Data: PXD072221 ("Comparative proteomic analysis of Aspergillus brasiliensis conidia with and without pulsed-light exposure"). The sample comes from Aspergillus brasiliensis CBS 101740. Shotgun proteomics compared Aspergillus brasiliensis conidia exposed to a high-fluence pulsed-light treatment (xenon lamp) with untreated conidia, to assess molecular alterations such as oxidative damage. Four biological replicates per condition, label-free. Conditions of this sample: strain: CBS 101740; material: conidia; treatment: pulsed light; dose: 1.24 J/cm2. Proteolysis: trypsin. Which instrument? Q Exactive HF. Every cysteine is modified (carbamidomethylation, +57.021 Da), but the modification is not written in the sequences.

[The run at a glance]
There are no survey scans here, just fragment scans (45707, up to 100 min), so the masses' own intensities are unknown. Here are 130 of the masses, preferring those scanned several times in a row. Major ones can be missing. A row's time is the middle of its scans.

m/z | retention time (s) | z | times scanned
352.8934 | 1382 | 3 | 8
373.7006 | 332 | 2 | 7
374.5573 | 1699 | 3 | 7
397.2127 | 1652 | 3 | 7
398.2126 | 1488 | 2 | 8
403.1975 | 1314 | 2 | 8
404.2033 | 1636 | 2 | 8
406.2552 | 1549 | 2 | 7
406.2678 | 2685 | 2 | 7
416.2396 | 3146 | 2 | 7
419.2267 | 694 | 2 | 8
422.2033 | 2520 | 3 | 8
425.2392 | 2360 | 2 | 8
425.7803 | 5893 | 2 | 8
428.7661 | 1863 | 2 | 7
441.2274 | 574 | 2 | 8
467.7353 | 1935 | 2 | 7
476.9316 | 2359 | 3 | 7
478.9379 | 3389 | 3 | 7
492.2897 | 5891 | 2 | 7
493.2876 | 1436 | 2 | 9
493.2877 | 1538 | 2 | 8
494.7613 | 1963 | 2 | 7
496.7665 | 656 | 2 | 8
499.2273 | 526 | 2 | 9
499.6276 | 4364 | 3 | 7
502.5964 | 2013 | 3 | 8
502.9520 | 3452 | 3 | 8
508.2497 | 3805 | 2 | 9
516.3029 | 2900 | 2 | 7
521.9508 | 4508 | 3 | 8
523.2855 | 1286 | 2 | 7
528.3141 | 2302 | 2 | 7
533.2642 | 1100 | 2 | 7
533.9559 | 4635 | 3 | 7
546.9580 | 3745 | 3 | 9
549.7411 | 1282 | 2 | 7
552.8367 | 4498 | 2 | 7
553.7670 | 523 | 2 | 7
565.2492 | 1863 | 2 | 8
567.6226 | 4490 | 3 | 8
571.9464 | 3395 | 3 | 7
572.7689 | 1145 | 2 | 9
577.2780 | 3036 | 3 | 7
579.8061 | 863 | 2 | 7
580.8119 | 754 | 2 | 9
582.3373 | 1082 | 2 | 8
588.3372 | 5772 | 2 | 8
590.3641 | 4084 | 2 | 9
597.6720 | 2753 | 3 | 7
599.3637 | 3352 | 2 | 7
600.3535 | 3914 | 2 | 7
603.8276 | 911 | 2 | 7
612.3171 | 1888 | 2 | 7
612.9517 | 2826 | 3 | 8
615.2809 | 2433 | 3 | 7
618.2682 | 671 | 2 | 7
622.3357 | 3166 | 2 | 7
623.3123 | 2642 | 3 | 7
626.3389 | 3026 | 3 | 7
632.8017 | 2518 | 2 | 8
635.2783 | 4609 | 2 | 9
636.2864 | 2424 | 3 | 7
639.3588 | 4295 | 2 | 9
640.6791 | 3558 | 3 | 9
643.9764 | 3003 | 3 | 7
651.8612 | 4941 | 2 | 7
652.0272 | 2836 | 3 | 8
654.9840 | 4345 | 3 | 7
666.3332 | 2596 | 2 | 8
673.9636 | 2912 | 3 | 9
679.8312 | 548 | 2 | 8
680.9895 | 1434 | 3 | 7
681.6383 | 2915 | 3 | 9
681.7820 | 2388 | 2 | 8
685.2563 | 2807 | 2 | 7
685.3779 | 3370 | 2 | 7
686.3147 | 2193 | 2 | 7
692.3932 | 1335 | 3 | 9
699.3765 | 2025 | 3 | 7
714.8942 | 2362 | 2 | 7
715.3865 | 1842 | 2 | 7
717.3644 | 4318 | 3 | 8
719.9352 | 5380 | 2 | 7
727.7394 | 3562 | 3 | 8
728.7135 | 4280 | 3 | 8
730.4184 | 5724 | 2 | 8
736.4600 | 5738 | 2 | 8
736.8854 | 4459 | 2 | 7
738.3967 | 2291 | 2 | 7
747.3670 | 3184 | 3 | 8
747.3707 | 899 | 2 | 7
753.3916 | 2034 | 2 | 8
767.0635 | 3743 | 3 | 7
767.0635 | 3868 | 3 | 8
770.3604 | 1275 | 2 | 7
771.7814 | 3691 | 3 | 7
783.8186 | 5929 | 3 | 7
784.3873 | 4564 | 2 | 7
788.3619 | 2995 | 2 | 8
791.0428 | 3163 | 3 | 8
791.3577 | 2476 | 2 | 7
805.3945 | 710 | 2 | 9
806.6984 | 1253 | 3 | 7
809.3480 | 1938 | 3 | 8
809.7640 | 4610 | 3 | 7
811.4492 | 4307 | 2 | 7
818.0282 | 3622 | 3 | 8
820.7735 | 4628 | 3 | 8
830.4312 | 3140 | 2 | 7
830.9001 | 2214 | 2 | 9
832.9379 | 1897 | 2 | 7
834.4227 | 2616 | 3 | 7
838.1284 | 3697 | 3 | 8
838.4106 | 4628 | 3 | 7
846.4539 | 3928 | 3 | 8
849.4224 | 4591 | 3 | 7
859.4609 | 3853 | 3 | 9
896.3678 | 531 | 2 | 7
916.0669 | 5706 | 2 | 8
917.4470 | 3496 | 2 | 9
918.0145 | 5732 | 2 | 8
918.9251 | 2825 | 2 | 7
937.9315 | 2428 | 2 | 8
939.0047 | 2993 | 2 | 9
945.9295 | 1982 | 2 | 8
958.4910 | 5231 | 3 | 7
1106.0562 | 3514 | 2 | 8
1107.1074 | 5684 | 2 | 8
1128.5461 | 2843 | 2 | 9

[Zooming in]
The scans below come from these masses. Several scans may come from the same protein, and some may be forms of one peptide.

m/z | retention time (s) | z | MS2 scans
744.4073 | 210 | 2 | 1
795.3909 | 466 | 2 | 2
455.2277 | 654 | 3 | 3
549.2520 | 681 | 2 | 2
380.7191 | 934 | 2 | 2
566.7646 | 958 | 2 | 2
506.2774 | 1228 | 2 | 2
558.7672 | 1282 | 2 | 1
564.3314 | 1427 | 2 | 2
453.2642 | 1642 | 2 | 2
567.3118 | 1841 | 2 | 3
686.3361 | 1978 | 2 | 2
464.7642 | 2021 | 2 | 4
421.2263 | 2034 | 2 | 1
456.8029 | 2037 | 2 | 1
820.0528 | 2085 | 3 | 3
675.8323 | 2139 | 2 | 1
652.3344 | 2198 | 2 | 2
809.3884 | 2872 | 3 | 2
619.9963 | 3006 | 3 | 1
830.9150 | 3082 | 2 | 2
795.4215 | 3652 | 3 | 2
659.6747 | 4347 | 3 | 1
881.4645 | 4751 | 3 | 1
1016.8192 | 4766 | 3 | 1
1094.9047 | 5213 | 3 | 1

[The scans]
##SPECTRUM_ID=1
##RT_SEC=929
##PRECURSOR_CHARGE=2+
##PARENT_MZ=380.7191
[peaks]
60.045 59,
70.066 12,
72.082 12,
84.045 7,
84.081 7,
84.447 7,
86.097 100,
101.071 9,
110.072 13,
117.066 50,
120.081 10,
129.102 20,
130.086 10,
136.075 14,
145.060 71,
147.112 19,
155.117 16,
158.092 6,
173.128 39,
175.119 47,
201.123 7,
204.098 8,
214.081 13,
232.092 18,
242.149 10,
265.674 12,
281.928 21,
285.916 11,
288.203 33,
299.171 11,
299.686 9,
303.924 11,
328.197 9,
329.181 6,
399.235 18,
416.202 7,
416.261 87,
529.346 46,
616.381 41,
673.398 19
What each peak is:
175.119  y1 +R
288.203  y2 +I
416.261  y3 +Q
529.346  y4 +L
616.381  y5 +S
673.398  y6 +G
145.060  b2 +SG
232.092  b3 +S
158.092  y1-NH3
399.235  y3-NH3
299.686  y5-H2O++
328.197  y6-H2O++
214.081  b3-H2O
60.045  a1
117.066  a2
204.098  a3
173.128  internal SL-CO
201.123  internal SL
242.149  internal LQ
329.181  internal SLQ
84.045  imm(Q-NH3)
86.097  imm(L/I)
101.071  imm(Q)
Rank 1: SGSLQIR
Estimated confidence: high
Next best: -

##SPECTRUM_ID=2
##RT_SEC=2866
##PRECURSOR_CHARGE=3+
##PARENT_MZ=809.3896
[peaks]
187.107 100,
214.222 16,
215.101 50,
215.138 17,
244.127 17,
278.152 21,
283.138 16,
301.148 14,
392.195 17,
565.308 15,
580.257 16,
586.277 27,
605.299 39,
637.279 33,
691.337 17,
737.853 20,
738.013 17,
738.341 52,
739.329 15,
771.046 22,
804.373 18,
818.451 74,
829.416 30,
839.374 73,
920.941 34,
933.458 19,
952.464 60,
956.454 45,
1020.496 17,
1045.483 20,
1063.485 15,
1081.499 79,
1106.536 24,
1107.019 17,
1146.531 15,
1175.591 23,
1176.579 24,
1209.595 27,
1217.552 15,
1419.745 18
What each peak is:
278.152  y2 +MK
392.195  y3 +N
580.257  y5 +GM
637.279  y6 +G
738.341  y7 +T
839.374  y8 +T
952.464  y9 +I
1081.499  y10 +E
1209.595  y11 +K
605.299  y11++
691.337  y13++ +TA
920.941  y18++
956.454  y19++ +A
1020.496  y20++ +K
1106.536  y22++ +GD
771.046  y23+++ +V
215.101  b2 +DV
586.277  b6
829.416  b9 +GSV
1045.483  b11 +TD
1146.531  b12 +T
1217.552  b13 +A
737.853  b15++ +KE
1063.485  y10-H2O
187.107  a2
244.127  a3
215.138  internal IT
301.148  internal GDK
Rank 1: DVGDKAGSVTDTAKEITTGGMNMK
Estimated confidence: high
Next best: -

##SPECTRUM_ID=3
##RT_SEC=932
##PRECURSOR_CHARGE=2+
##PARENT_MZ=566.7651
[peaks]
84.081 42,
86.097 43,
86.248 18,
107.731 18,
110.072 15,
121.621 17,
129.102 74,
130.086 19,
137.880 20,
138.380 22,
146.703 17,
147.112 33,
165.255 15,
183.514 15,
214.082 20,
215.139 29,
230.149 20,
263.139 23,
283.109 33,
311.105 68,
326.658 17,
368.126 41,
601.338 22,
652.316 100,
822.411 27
What each peak is:
652.316  y5
326.658  y5++
822.411  y7 +GI
311.105  b2 +M(ox)Y
368.126  b3 +G
283.109  a2
86.097  imm(L/I)
110.072  imm(H)
Rank 1: M(ox)YGIPENHR
Estimated confidence: medium
Next best: -

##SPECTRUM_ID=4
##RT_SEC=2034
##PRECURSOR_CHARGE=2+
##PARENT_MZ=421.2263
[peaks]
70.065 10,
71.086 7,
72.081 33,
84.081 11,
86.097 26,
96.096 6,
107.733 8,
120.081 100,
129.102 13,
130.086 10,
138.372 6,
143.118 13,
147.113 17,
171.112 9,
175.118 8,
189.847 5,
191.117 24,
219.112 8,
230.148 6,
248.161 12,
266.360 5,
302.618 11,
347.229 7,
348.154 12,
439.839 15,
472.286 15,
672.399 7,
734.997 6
What each peak is:
147.113  y1 +K
248.161  y2 +T
347.229  y3 +V
219.112  b2 +FA
348.154  b3 +E
129.102  y1-H2O
130.086  y1-NH3
230.148  y2-H2O
191.117  a2
72.081  imm(V)
84.081  imm(K-NH3)
120.081  imm(F)
Rank 1: FAEFVTK
Estimated confidence: high
Next best: -

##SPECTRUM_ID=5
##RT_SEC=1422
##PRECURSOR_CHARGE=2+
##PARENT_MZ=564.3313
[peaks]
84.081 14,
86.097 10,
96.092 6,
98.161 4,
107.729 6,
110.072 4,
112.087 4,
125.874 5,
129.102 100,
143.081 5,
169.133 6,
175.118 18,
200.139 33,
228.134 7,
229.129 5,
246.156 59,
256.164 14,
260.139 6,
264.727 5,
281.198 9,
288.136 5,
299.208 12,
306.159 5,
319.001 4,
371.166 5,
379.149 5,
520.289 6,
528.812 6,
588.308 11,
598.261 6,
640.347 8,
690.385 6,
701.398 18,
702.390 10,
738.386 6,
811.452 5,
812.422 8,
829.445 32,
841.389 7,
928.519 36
What each peak is:
175.118  y1 +R
246.156  y2 +A
588.308  y5 +NLD
701.398  y6 +L
829.445  y7 +Q
928.519  y8 +V
528.812  y9++ +K
200.139  b2 +AK
299.208  b3 +V
229.129  y2-NH3
811.452  y7-H2O
812.422  y7-NH3
520.289  y9-NH3++
281.198  b3-H2O
228.134  internal VQ
84.081  imm(K-NH3)
86.097  imm(L/I)
112.087  imm(R-NH3)
Rank 1: AKVQLNLDAR
Estimated confidence: high
Next best: -

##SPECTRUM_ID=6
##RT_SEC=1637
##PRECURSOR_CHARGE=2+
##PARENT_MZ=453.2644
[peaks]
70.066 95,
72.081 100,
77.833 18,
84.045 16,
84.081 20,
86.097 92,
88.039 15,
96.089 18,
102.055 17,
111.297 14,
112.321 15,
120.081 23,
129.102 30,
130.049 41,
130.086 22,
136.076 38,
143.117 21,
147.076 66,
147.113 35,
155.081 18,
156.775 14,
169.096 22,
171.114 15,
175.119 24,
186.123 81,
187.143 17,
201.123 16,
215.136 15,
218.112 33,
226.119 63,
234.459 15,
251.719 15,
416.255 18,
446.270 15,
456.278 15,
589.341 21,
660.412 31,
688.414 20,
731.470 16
What each peak is: -
Rank 1: unassigned

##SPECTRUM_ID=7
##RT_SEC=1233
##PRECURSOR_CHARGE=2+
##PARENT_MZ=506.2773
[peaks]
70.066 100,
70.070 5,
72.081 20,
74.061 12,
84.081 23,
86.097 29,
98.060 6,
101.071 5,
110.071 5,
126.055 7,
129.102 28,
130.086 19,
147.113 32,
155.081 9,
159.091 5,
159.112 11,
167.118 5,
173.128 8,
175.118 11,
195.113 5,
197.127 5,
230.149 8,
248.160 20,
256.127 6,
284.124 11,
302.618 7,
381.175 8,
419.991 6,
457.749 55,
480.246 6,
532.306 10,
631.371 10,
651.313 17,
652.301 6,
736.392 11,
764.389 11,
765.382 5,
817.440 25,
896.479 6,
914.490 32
What each peak is:
147.113  y1 +K
248.160  y2 +T
532.306  y5 +GNL
631.371  y6 +V
817.440  y8 +GE
914.490  y9 +P
457.749  y9++
195.113  b2 +PP
381.175  b4 +GE
480.246  b5 +V
651.313  b7 +GN
764.389  b8 +L
129.102  y1-H2O
130.086  y1-NH3
230.149  y2-H2O
896.479  y9-H2O
167.118  a2
736.392  a8
155.081  internal PG
284.124  internal PGE
70.066  imm(P)
72.081  imm(V)
74.061  imm(T)
84.081  imm(K-NH3)
86.097  imm(L/I)
Rank 1: PPGEVGNLTK
Estimated confidence: high
Next best: -

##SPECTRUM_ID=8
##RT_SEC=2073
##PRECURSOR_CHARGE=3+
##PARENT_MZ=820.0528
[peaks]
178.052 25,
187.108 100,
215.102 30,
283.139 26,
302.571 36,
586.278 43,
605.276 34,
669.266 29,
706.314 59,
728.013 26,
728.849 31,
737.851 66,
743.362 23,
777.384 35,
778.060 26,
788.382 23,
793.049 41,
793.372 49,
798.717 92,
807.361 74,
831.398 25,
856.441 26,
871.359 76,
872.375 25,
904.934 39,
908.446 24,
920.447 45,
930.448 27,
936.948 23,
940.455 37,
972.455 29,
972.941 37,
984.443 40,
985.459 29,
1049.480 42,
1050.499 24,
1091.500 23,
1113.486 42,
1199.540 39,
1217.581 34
Compared with scan 2, this peptide measures about 31.99 Da heavier. Shared peaks include that scan's b2, b6 and b15++. Moved by the same mass, divided by the ion's charge: that scan's y6 to 669.266, y8 to 871.359, y9 to 984.443, y10 to 1113.486, y19++ to 972.455.
What each peak is:
669.266  y6
871.359  y8 +TT
984.443  y9 +I
1113.486  y10 +E
972.455  y19++
215.102  b2 +DV
586.278  b6
930.448  b10
737.851  b15++
706.314  y7-CH4SO
807.361  y8-CH4SO
920.447  y9-CH4SO
940.455  y19-CH4SO++
1199.540  b13-H2O
728.849  b15-H2O++
187.108  a2
798.717  parent-CH4SO+++
Rank 1: DVGDKAGSVTDTAKEITTGGM(ox)NM(ox)K
Estimated confidence: fairly high
Next best: -

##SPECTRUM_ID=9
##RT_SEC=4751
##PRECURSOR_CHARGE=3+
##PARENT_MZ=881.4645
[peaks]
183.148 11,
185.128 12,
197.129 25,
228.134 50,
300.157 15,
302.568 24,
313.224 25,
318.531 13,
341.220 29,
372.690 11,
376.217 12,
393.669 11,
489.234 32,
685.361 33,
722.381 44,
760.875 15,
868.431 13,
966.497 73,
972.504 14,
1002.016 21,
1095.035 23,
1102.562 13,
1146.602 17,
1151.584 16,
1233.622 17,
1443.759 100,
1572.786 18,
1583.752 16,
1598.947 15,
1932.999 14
What each peak is:
685.361  y6
1146.602  y10
1233.622  y11 +S
1443.759  y13 +PL
722.381  y13++
1572.786  y14 +E
868.431  y15++ +Y
966.497  y17++ +PV
1002.016  y18++ +A
1095.035  y20++ +DA
1151.584  y21++ +L
228.134  b3 +GIG
341.220  b4 +I
313.224  a4
197.129  internal PV
300.157  internal LDA
489.234  internal PVYE
Rank 1: GIGILDAAPVYEPLSGFEKPEGNLR
Estimated confidence: fairly high
Next best: -

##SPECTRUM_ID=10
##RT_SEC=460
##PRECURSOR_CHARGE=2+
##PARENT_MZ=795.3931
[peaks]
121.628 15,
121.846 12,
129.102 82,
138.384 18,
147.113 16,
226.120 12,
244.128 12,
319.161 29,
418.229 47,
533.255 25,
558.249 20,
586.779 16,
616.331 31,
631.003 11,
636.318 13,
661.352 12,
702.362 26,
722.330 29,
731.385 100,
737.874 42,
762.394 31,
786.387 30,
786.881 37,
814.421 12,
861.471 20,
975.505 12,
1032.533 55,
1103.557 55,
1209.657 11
What each peak is:
147.113  y1 +K
319.161  y3 +GD
418.229  y4 +V
533.255  y5 +D
661.352  y6 +K
762.394  y7 +T
861.471  y8 +V
975.505  y9 +N
1032.533  y10 +G
1103.557  y11 +A
616.331  y12++ +K
702.362  y14++ +GD
737.874  y15++ +A
558.249  b6
586.779  b12++
636.318  b13++ +V
722.330  b15++ +GD
129.102  y1-H2O
244.128  y2-H2O
786.387  parent-H2O++
786.881  parent-NH3++
Rank 1: DAGDKAGNVTKDVGDK
Estimated confidence: high
Next best: -

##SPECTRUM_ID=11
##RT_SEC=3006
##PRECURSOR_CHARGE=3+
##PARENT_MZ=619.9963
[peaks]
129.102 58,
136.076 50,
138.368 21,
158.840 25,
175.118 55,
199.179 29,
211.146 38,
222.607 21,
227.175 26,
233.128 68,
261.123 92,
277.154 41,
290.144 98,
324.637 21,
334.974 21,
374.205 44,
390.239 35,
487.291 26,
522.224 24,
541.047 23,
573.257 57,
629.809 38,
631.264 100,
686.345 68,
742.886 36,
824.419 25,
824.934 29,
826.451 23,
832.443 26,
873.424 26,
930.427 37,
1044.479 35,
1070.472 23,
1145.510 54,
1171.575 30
What each peak is:
175.118  y1 +R
290.144  y2 +D
631.264  y5 +PED
930.427  y9
1044.479  y10 +N
1145.510  y11 +T
573.257  y11++
629.809  y12++ +L
686.345  y13++ +L
742.886  y14++ +I
824.419  y15++ +Y
211.146  b2 +IP
374.205  b3 +Y
487.291  b4 +I
199.179  internal IL-CO
227.175  internal IL
233.128  internal PY-CO
261.123  internal PY
277.154  internal YI
390.239  internal YIL
136.076  imm(Y)
Rank 1: IPYILLTNGGGKPEDDR
Estimated confidence: high
Next best: -

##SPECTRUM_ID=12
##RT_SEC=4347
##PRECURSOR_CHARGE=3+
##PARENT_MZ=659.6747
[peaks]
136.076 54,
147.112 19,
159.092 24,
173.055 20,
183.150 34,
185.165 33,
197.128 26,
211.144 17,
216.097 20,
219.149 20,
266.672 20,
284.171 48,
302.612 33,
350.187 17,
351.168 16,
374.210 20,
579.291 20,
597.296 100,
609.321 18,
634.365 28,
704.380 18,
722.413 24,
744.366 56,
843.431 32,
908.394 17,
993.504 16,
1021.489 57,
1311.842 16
What each peak is:
147.112  y1 +K
284.171  y2 +H
597.296  y5 +PTD
744.366  y6 +F
843.431  y7 +V
211.144  b2 +IP
634.365  b5 +IYF
1021.489  b9
579.291  y5-H2O
183.150  a2
993.504  a9
173.055  internal GD
216.097  internal SQ
136.076  imm(Y)
Rank 1: IPIYFSQGDLVFPTDHK
Estimated confidence: high
Next best: -

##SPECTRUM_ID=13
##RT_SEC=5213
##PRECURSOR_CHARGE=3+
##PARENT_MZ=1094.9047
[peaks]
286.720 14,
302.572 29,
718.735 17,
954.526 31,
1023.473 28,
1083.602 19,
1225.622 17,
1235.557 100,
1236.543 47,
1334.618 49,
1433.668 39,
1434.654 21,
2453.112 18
What each peak is:
1023.473  y8
1235.557  y10 +PD
1334.618  y11 +V
1433.668  y12 +V
954.526  b10
1083.602  b11 +E
Rank 1: AGPNLAAFLVEPIQGEAGIVVPDEDYLQEAR isolated at M+1
Estimated confidence: low
Next best: -

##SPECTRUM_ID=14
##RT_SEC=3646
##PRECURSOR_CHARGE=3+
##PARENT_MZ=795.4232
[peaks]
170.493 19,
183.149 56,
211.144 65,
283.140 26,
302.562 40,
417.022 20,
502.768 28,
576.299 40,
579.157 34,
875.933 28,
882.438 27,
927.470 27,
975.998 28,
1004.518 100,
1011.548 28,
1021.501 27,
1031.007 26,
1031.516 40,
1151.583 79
Compared with scan 12, the neutral mass is about 407.25 Da heavier. Shared peaks include scan 12's b2 and b9. Moved by the same mass: scan 12's y5 to 1004.518 (y9 here).
What each peak is:
1004.518  y9
502.768  y9++
1151.583  y10 +F
576.299  y10++
875.933  y16++
1031.007  y18++ +YF
211.144  b2 +IP
1021.501  b9
183.149  a2
1031.516  y18++ isotope
Rank 1: IPIYFSQGDLVFPTDHKGPPR
Estimated confidence: fairly high
Next best: -

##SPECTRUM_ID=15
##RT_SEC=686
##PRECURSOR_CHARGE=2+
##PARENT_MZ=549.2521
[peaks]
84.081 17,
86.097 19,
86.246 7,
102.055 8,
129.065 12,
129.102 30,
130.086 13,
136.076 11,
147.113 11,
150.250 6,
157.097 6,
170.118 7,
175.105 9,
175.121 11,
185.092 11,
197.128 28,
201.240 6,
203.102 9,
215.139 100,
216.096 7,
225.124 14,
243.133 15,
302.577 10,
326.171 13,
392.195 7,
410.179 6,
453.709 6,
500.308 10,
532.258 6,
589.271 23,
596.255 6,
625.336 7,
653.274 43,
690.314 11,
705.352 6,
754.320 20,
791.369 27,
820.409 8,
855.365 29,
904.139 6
What each peak is:
147.113  y1 +K
392.195  y3 +NM
596.255  y5 +GM(ox)
653.274  y6 +G
754.320  y7 +T
855.365  y8 +T
243.133  b2 +EI
129.102  y1-H2O
130.086  y1-NH3
589.271  y6-CH4SO
791.369  y8-CH4SO
225.124  b2-H2O
326.171  b3-H2O
102.055  a1
215.139  a2
175.105  internal TT-CO
185.092  internal TT-H2O
203.102  internal TT
216.096  internal TGG
84.081  imm(K-NH3)
86.097  imm(L/I)
Rank 1: EITTGGM(ox)NMK
Estimated confidence: fairly high
Next best: EITTGGMNM(ox)K [very low]

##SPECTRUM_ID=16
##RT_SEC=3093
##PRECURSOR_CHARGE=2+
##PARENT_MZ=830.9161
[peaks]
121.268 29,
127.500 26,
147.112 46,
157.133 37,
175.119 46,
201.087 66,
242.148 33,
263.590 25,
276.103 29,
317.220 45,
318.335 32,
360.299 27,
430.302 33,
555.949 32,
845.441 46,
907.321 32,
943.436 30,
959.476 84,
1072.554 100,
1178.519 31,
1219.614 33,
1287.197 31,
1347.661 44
What each peak is:
147.112  y1 +K
317.220  y3 +GI
430.302  y4 +L
845.441  y8
959.476  y9 +N
1072.554  y10 +L
1219.614  y11 +M(ox)
1347.661  y12 +Q
201.087  b2 +EA
242.148  internal LQ
276.103  internal QM(ox)
Rank 1: EALQM(ox)LNGDNELGIK
Estimated confidence: high
Next best: -

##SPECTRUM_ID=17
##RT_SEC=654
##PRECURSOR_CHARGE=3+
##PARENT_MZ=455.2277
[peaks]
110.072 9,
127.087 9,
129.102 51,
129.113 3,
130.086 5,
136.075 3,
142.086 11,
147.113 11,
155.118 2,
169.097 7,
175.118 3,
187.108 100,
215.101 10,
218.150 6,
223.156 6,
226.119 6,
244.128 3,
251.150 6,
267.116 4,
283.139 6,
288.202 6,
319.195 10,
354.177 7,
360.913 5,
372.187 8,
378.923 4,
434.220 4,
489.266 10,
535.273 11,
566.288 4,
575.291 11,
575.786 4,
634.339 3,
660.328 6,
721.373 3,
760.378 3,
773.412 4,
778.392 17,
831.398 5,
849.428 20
Relative to scan 2, this peptide measures about 1062.49 Da lighter. Shared peaks include that scan's b2. Moved by the same mass, divided by the ion's charge: scan 2's y11 to 147.113 (y1 here), y20++ to 489.266 (y10++ here), y22++ to 575.291 (y12++ here).
What each peak is:
147.113  y1 +K
218.150  y2 +A
319.195  y3 +T
434.220  y4 +D
535.273  y5 +T
634.339  y6 +V
721.373  y7 +S
778.392  y8 +G
849.428  y9 +A
489.266  y10++ +K
575.291  y12++ +GD
215.101  b2 +DV
129.102  y1-H2O
130.086  y1-NH3
760.378  y8-H2O
566.288  y12-H2O++
187.108  a2
244.128  a3
372.187  internal GDKA
Rank 1: DVGDKAGSVTDTAK
Estimated confidence: high
Next best: -

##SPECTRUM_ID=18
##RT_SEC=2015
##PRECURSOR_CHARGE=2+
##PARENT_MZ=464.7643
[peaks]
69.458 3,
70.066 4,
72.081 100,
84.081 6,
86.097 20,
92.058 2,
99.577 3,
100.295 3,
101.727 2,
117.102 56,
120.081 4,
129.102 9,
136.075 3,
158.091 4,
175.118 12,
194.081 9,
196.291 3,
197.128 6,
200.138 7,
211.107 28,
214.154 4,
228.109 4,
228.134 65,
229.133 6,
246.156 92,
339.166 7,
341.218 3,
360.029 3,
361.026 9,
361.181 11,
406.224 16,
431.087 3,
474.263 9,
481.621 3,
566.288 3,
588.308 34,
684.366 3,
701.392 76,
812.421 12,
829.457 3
Compared with scan 5, this peptide measures about 199.13 Da lighter. The peaks in common include that scan's y1, y2, y5, y6 and y7.
What each peak is:
175.118  y1 +R
246.156  y2 +A
361.181  y3 +D
474.263  y4 +L
588.308  y5 +N
701.392  y6 +L
829.457  y7 +Q
228.134  b2 +VQ
341.218  b3 +L
158.091  y1-NH3
684.366  y6-NH3
812.421  y7-NH3
406.224  y7-H2O++
211.107  b2-NH3
200.138  a2
72.081  imm(V)
86.097  imm(L/I)
Rank 1: VQLNLDAR
Estimated confidence: high
Next best: -

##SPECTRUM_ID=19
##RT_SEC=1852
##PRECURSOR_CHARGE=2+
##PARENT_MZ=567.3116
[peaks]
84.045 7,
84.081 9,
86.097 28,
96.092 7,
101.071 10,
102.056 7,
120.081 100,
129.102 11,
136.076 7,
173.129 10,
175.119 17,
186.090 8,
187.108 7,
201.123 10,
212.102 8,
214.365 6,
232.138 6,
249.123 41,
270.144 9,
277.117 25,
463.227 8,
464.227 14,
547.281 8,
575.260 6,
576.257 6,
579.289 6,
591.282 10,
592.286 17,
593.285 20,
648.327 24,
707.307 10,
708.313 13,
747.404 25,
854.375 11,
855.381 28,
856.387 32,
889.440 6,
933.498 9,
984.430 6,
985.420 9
What each peak is:
175.119  y1 +R
547.281  y5
648.327  y6 +T
747.404  y7 +V
933.498  y9 +SV
201.123  b2 +LS
270.144  b3-H2O
173.129  a2
86.097  imm(L/I)
Rank 1: LSSVVTADVSR
Estimated confidence: high
Next best: -

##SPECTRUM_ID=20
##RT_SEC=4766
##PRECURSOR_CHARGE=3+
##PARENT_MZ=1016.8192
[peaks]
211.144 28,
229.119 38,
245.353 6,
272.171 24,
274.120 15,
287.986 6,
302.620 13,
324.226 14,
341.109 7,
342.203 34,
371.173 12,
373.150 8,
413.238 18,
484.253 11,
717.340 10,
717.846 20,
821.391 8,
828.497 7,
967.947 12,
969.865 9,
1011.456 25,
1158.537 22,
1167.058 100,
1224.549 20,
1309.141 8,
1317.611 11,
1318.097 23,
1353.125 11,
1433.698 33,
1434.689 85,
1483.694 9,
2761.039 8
What each peak is:
272.171  y2 +PR
1434.689  y12
717.846  y12++
967.947  y16++
1011.456  y17++ +S
1167.058  y20++ +PTI
1224.549  y21++ +D
1317.611  y22++ +W
1353.125  y23++ +A
229.119  b2 +DI
342.203  b3 +L
413.238  b4 +A
1158.537  y20-NH3++
371.173  internal SPW
373.150  internal AWD
484.253  internal ISPW
Rank 1: DILAWDPTISPWGCFSEEDRAEAKPR isolated at M+2
Estimated confidence: fairly high
Next best: -

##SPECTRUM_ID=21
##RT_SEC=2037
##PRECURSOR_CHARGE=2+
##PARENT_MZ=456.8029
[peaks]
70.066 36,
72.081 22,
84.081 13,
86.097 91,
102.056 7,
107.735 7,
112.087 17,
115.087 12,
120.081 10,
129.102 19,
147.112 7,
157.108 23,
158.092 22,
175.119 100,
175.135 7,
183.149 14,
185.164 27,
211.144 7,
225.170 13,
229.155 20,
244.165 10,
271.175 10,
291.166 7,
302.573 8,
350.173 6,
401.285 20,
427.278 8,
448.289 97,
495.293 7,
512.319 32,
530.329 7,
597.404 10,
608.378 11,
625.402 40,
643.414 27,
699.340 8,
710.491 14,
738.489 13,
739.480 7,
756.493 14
What each peak is:
175.119  y1 +R
401.285  y3 +LL
530.329  y4 +E
643.414  y5 +I
756.493  y6 +I
512.319  b4
625.402  b5 +L
738.489  b6 +L
157.108  y1-H2O
158.092  y1-NH3
271.175  y2-NH3
495.293  b4-NH3
608.378  b5-NH3
597.404  a5
710.491  a6
448.289  parent-NH3++
86.097  imm(L/I)
102.056  imm(E)
112.087  imm(R-NH3)
Rank 1: RIIELLR
Estimated confidence: medium
Next best: RILELIR [very low]

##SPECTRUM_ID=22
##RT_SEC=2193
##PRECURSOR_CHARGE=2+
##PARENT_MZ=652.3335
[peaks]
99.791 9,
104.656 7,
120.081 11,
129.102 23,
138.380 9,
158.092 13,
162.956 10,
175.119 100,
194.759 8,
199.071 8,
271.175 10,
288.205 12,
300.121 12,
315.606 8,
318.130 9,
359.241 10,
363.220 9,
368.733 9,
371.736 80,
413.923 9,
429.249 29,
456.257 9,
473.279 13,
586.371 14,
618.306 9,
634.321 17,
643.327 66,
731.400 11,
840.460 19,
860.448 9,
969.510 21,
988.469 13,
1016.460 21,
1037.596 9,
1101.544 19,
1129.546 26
What each peak is:
175.119  y1 +R
288.205  y2 +L
359.241  y3 +A
473.279  y4 +N
586.371  y5 +L
371.736  y6++ +R
429.249  y7++ +D
318.130  b3 +(ac)-SST
1016.460  b9
1129.546  b10 +L
158.092  y1-NH3
271.175  y2-NH3
456.257  y4-NH3
363.220  y6-NH3++
840.460  y7-NH3
969.510  y8-NH3
199.071  b2-H2O
300.121  b3-H2O
988.469  a9
1101.544  a10
643.327  parent-H2O++
Rank 1: (ac)-SSTEDRLNALR
Estimated confidence: high
Next best: -

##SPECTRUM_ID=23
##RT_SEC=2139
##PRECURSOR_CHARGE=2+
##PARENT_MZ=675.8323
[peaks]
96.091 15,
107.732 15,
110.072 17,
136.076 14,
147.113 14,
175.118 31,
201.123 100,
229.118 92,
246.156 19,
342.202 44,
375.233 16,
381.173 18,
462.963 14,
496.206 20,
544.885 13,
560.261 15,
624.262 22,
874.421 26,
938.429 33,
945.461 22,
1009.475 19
What each peak is:
147.113  y1 +K
381.173  y3 +M(ox)S
496.206  y4 +D
624.262  y5 +Q
938.429  y8 +SQV
1009.475  y9 +A
229.118  b2 +DI
342.202  b3 +L
874.421  y8-CH4SO
945.461  y9-CH4SO
201.123  a2
Rank 1: DILASQVQDM(ox)SK
Estimated confidence: high
Next best: -

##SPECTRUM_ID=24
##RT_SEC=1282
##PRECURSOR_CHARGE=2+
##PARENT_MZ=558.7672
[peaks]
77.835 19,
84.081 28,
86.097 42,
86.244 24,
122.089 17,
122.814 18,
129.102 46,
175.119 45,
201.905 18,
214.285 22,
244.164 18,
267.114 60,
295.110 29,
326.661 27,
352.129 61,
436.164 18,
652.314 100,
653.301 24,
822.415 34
What each peak is:
175.119  y1 +R
652.314  y5
326.661  y5++
822.415  y7 +GI
295.110  b2 +MY
352.129  b3 +G
267.114  a2
86.097  imm(L/I)
Rank 1: MYGIPENHR
Estimated confidence: fairly high
Next best: -

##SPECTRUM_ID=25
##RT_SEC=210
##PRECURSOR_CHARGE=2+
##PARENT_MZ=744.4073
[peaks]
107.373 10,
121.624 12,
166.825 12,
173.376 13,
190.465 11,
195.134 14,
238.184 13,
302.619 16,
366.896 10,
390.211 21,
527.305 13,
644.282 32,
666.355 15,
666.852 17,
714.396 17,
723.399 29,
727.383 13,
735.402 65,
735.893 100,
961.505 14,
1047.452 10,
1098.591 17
What each peak is: -
Rank 1: no peptide assigned

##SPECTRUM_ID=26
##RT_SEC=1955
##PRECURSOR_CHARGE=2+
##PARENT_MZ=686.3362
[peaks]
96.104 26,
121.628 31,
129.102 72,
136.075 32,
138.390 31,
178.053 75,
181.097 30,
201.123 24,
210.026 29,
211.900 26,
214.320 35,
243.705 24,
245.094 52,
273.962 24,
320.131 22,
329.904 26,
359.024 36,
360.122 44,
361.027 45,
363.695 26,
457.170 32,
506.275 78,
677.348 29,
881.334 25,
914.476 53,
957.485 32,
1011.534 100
What each peak is:
914.476  y9
1011.534  y10 +P
506.275  y10++
245.094  b2 +M(ox)P
360.122  b3 +D
457.170  b4 +P
129.102  y1-H2O
181.097  b2-CH4SO
Rank 1: M(ox)PDPPGEVGNLTK isolated at M+1
Estimated confidence: low
Next best: -

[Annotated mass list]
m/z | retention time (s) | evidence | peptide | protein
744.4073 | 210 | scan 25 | not assigned | -
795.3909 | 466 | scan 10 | DAGDKAGNVTKDVGDK | Uncharacterized protein (A0A1L9UV60)
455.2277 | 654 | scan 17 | DVGDKAGSVTDTAK | Uncharacterized protein (A0A1L9UV60)
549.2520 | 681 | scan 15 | EITTGGM(ox)NMK (site uncertain) | Uncharacterized protein (A0A1L9UV60)
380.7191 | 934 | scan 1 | SGSLQIR | Uncharacterized protein (A0A1L9UV60)
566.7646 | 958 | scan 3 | M(ox)YGIPENHR (uncertain) | Major facilitator superfamily (MFS) profile domain-containing protein (A0A1L9UFK8), if the peptide is right
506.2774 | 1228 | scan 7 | PPGEVGNLTK | Uncharacterized protein (A0A1L9UV60)
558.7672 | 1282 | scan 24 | MYGIPENHR | Major facilitator superfamily (MFS) profile domain-containing protein (A0A1L9UFK8)
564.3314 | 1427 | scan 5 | AKVQLNLDAR | Uncharacterized protein (A0A1L9UV60)
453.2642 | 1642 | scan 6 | not assigned | -
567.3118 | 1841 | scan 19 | LSSVVTADVSR | Uncharacterized protein (A0A1L9UTF4)
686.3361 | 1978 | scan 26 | M(ox)PDPPGEVGNLTK isolated at M+1 (uncertain) | Uncharacterized protein (A0A1L9UV60), if the peptide is right
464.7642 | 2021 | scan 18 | VQLNLDAR | Uncharacterized protein (A0A1L9UV60)
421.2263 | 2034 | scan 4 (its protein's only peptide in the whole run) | FAEFVTK | Ornithine aminotransferase (A0A1L9UHF1) (rests on one peptide)
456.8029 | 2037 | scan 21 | RIIELLR (I or L uncertain) | 60S ribosomal protein L36 (A0A1L9UI65)
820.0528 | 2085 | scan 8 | DVGDKAGSVTDTAKEITTGGM(ox)NM(ox)K | Uncharacterized protein (A0A1L9UV60)
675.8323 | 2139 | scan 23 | DILASQVQDM(ox)SK | Uncharacterized protein (A0A1L9UTF4)
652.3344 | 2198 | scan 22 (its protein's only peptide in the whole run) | (ac)-SSTEDRLNALR | Conidiation protein 6 (A0A1L9U5T2) (rests on one peptide)
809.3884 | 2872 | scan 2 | DVGDKAGSVTDTAKEITTGGMNMK | Uncharacterized protein (A0A1L9UV60)
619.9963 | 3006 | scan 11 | IPYILLTNGGGKPEDDR | Uncharacterized protein (A0A1L9UTF4)
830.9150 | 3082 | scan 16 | EALQM(ox)LNGDNELGIK | Uncharacterized protein (A0A1L9UTF4)
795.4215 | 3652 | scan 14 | IPIYFSQGDLVFPTDHKGPPR | Uncharacterized protein (A0A1L9UTF4)
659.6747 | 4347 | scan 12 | IPIYFSQGDLVFPTDHK | Uncharacterized protein (A0A1L9UTF4)
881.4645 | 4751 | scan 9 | GIGILDAAPVYEPLSGFEKPEGNLR | Eukaryotic translation initiation factor 2A (A0A1L9V321)
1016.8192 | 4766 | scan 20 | DILAWDPTISPWGCFSEEDRAEAKPR isolated at M+2 | Uncharacterized protein (A0A1L9UTF4)
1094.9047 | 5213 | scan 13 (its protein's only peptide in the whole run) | AGPNLAAFLVEPIQGEAGIVVPDEDYLQEAR isolated at M+1 (uncertain) | Ornithine aminotransferase (A0A1L9UHF1), if the peptide is right (rests on one peptide)

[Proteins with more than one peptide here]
- Scans 1, 2, 5, 7, 8, 10, 15, 17 and 18: 8 peptides of Uncharacterized protein (ASPBRDRAFT_191808, A0A1L9UV60). These scans cover residues 102-146, 160-166 and 173-182 of its 192 residues. Scan 26 may belong here too.
- Scans 11, 12, 14, 16, 19, 20 and 23: 7 peptides of Uncharacterized protein (ASPBRDRAFT_52813, A0A1L9UTF4). These scans cover residues 93-115, 146-177, 238-263 and 312-332 of its 476 residues.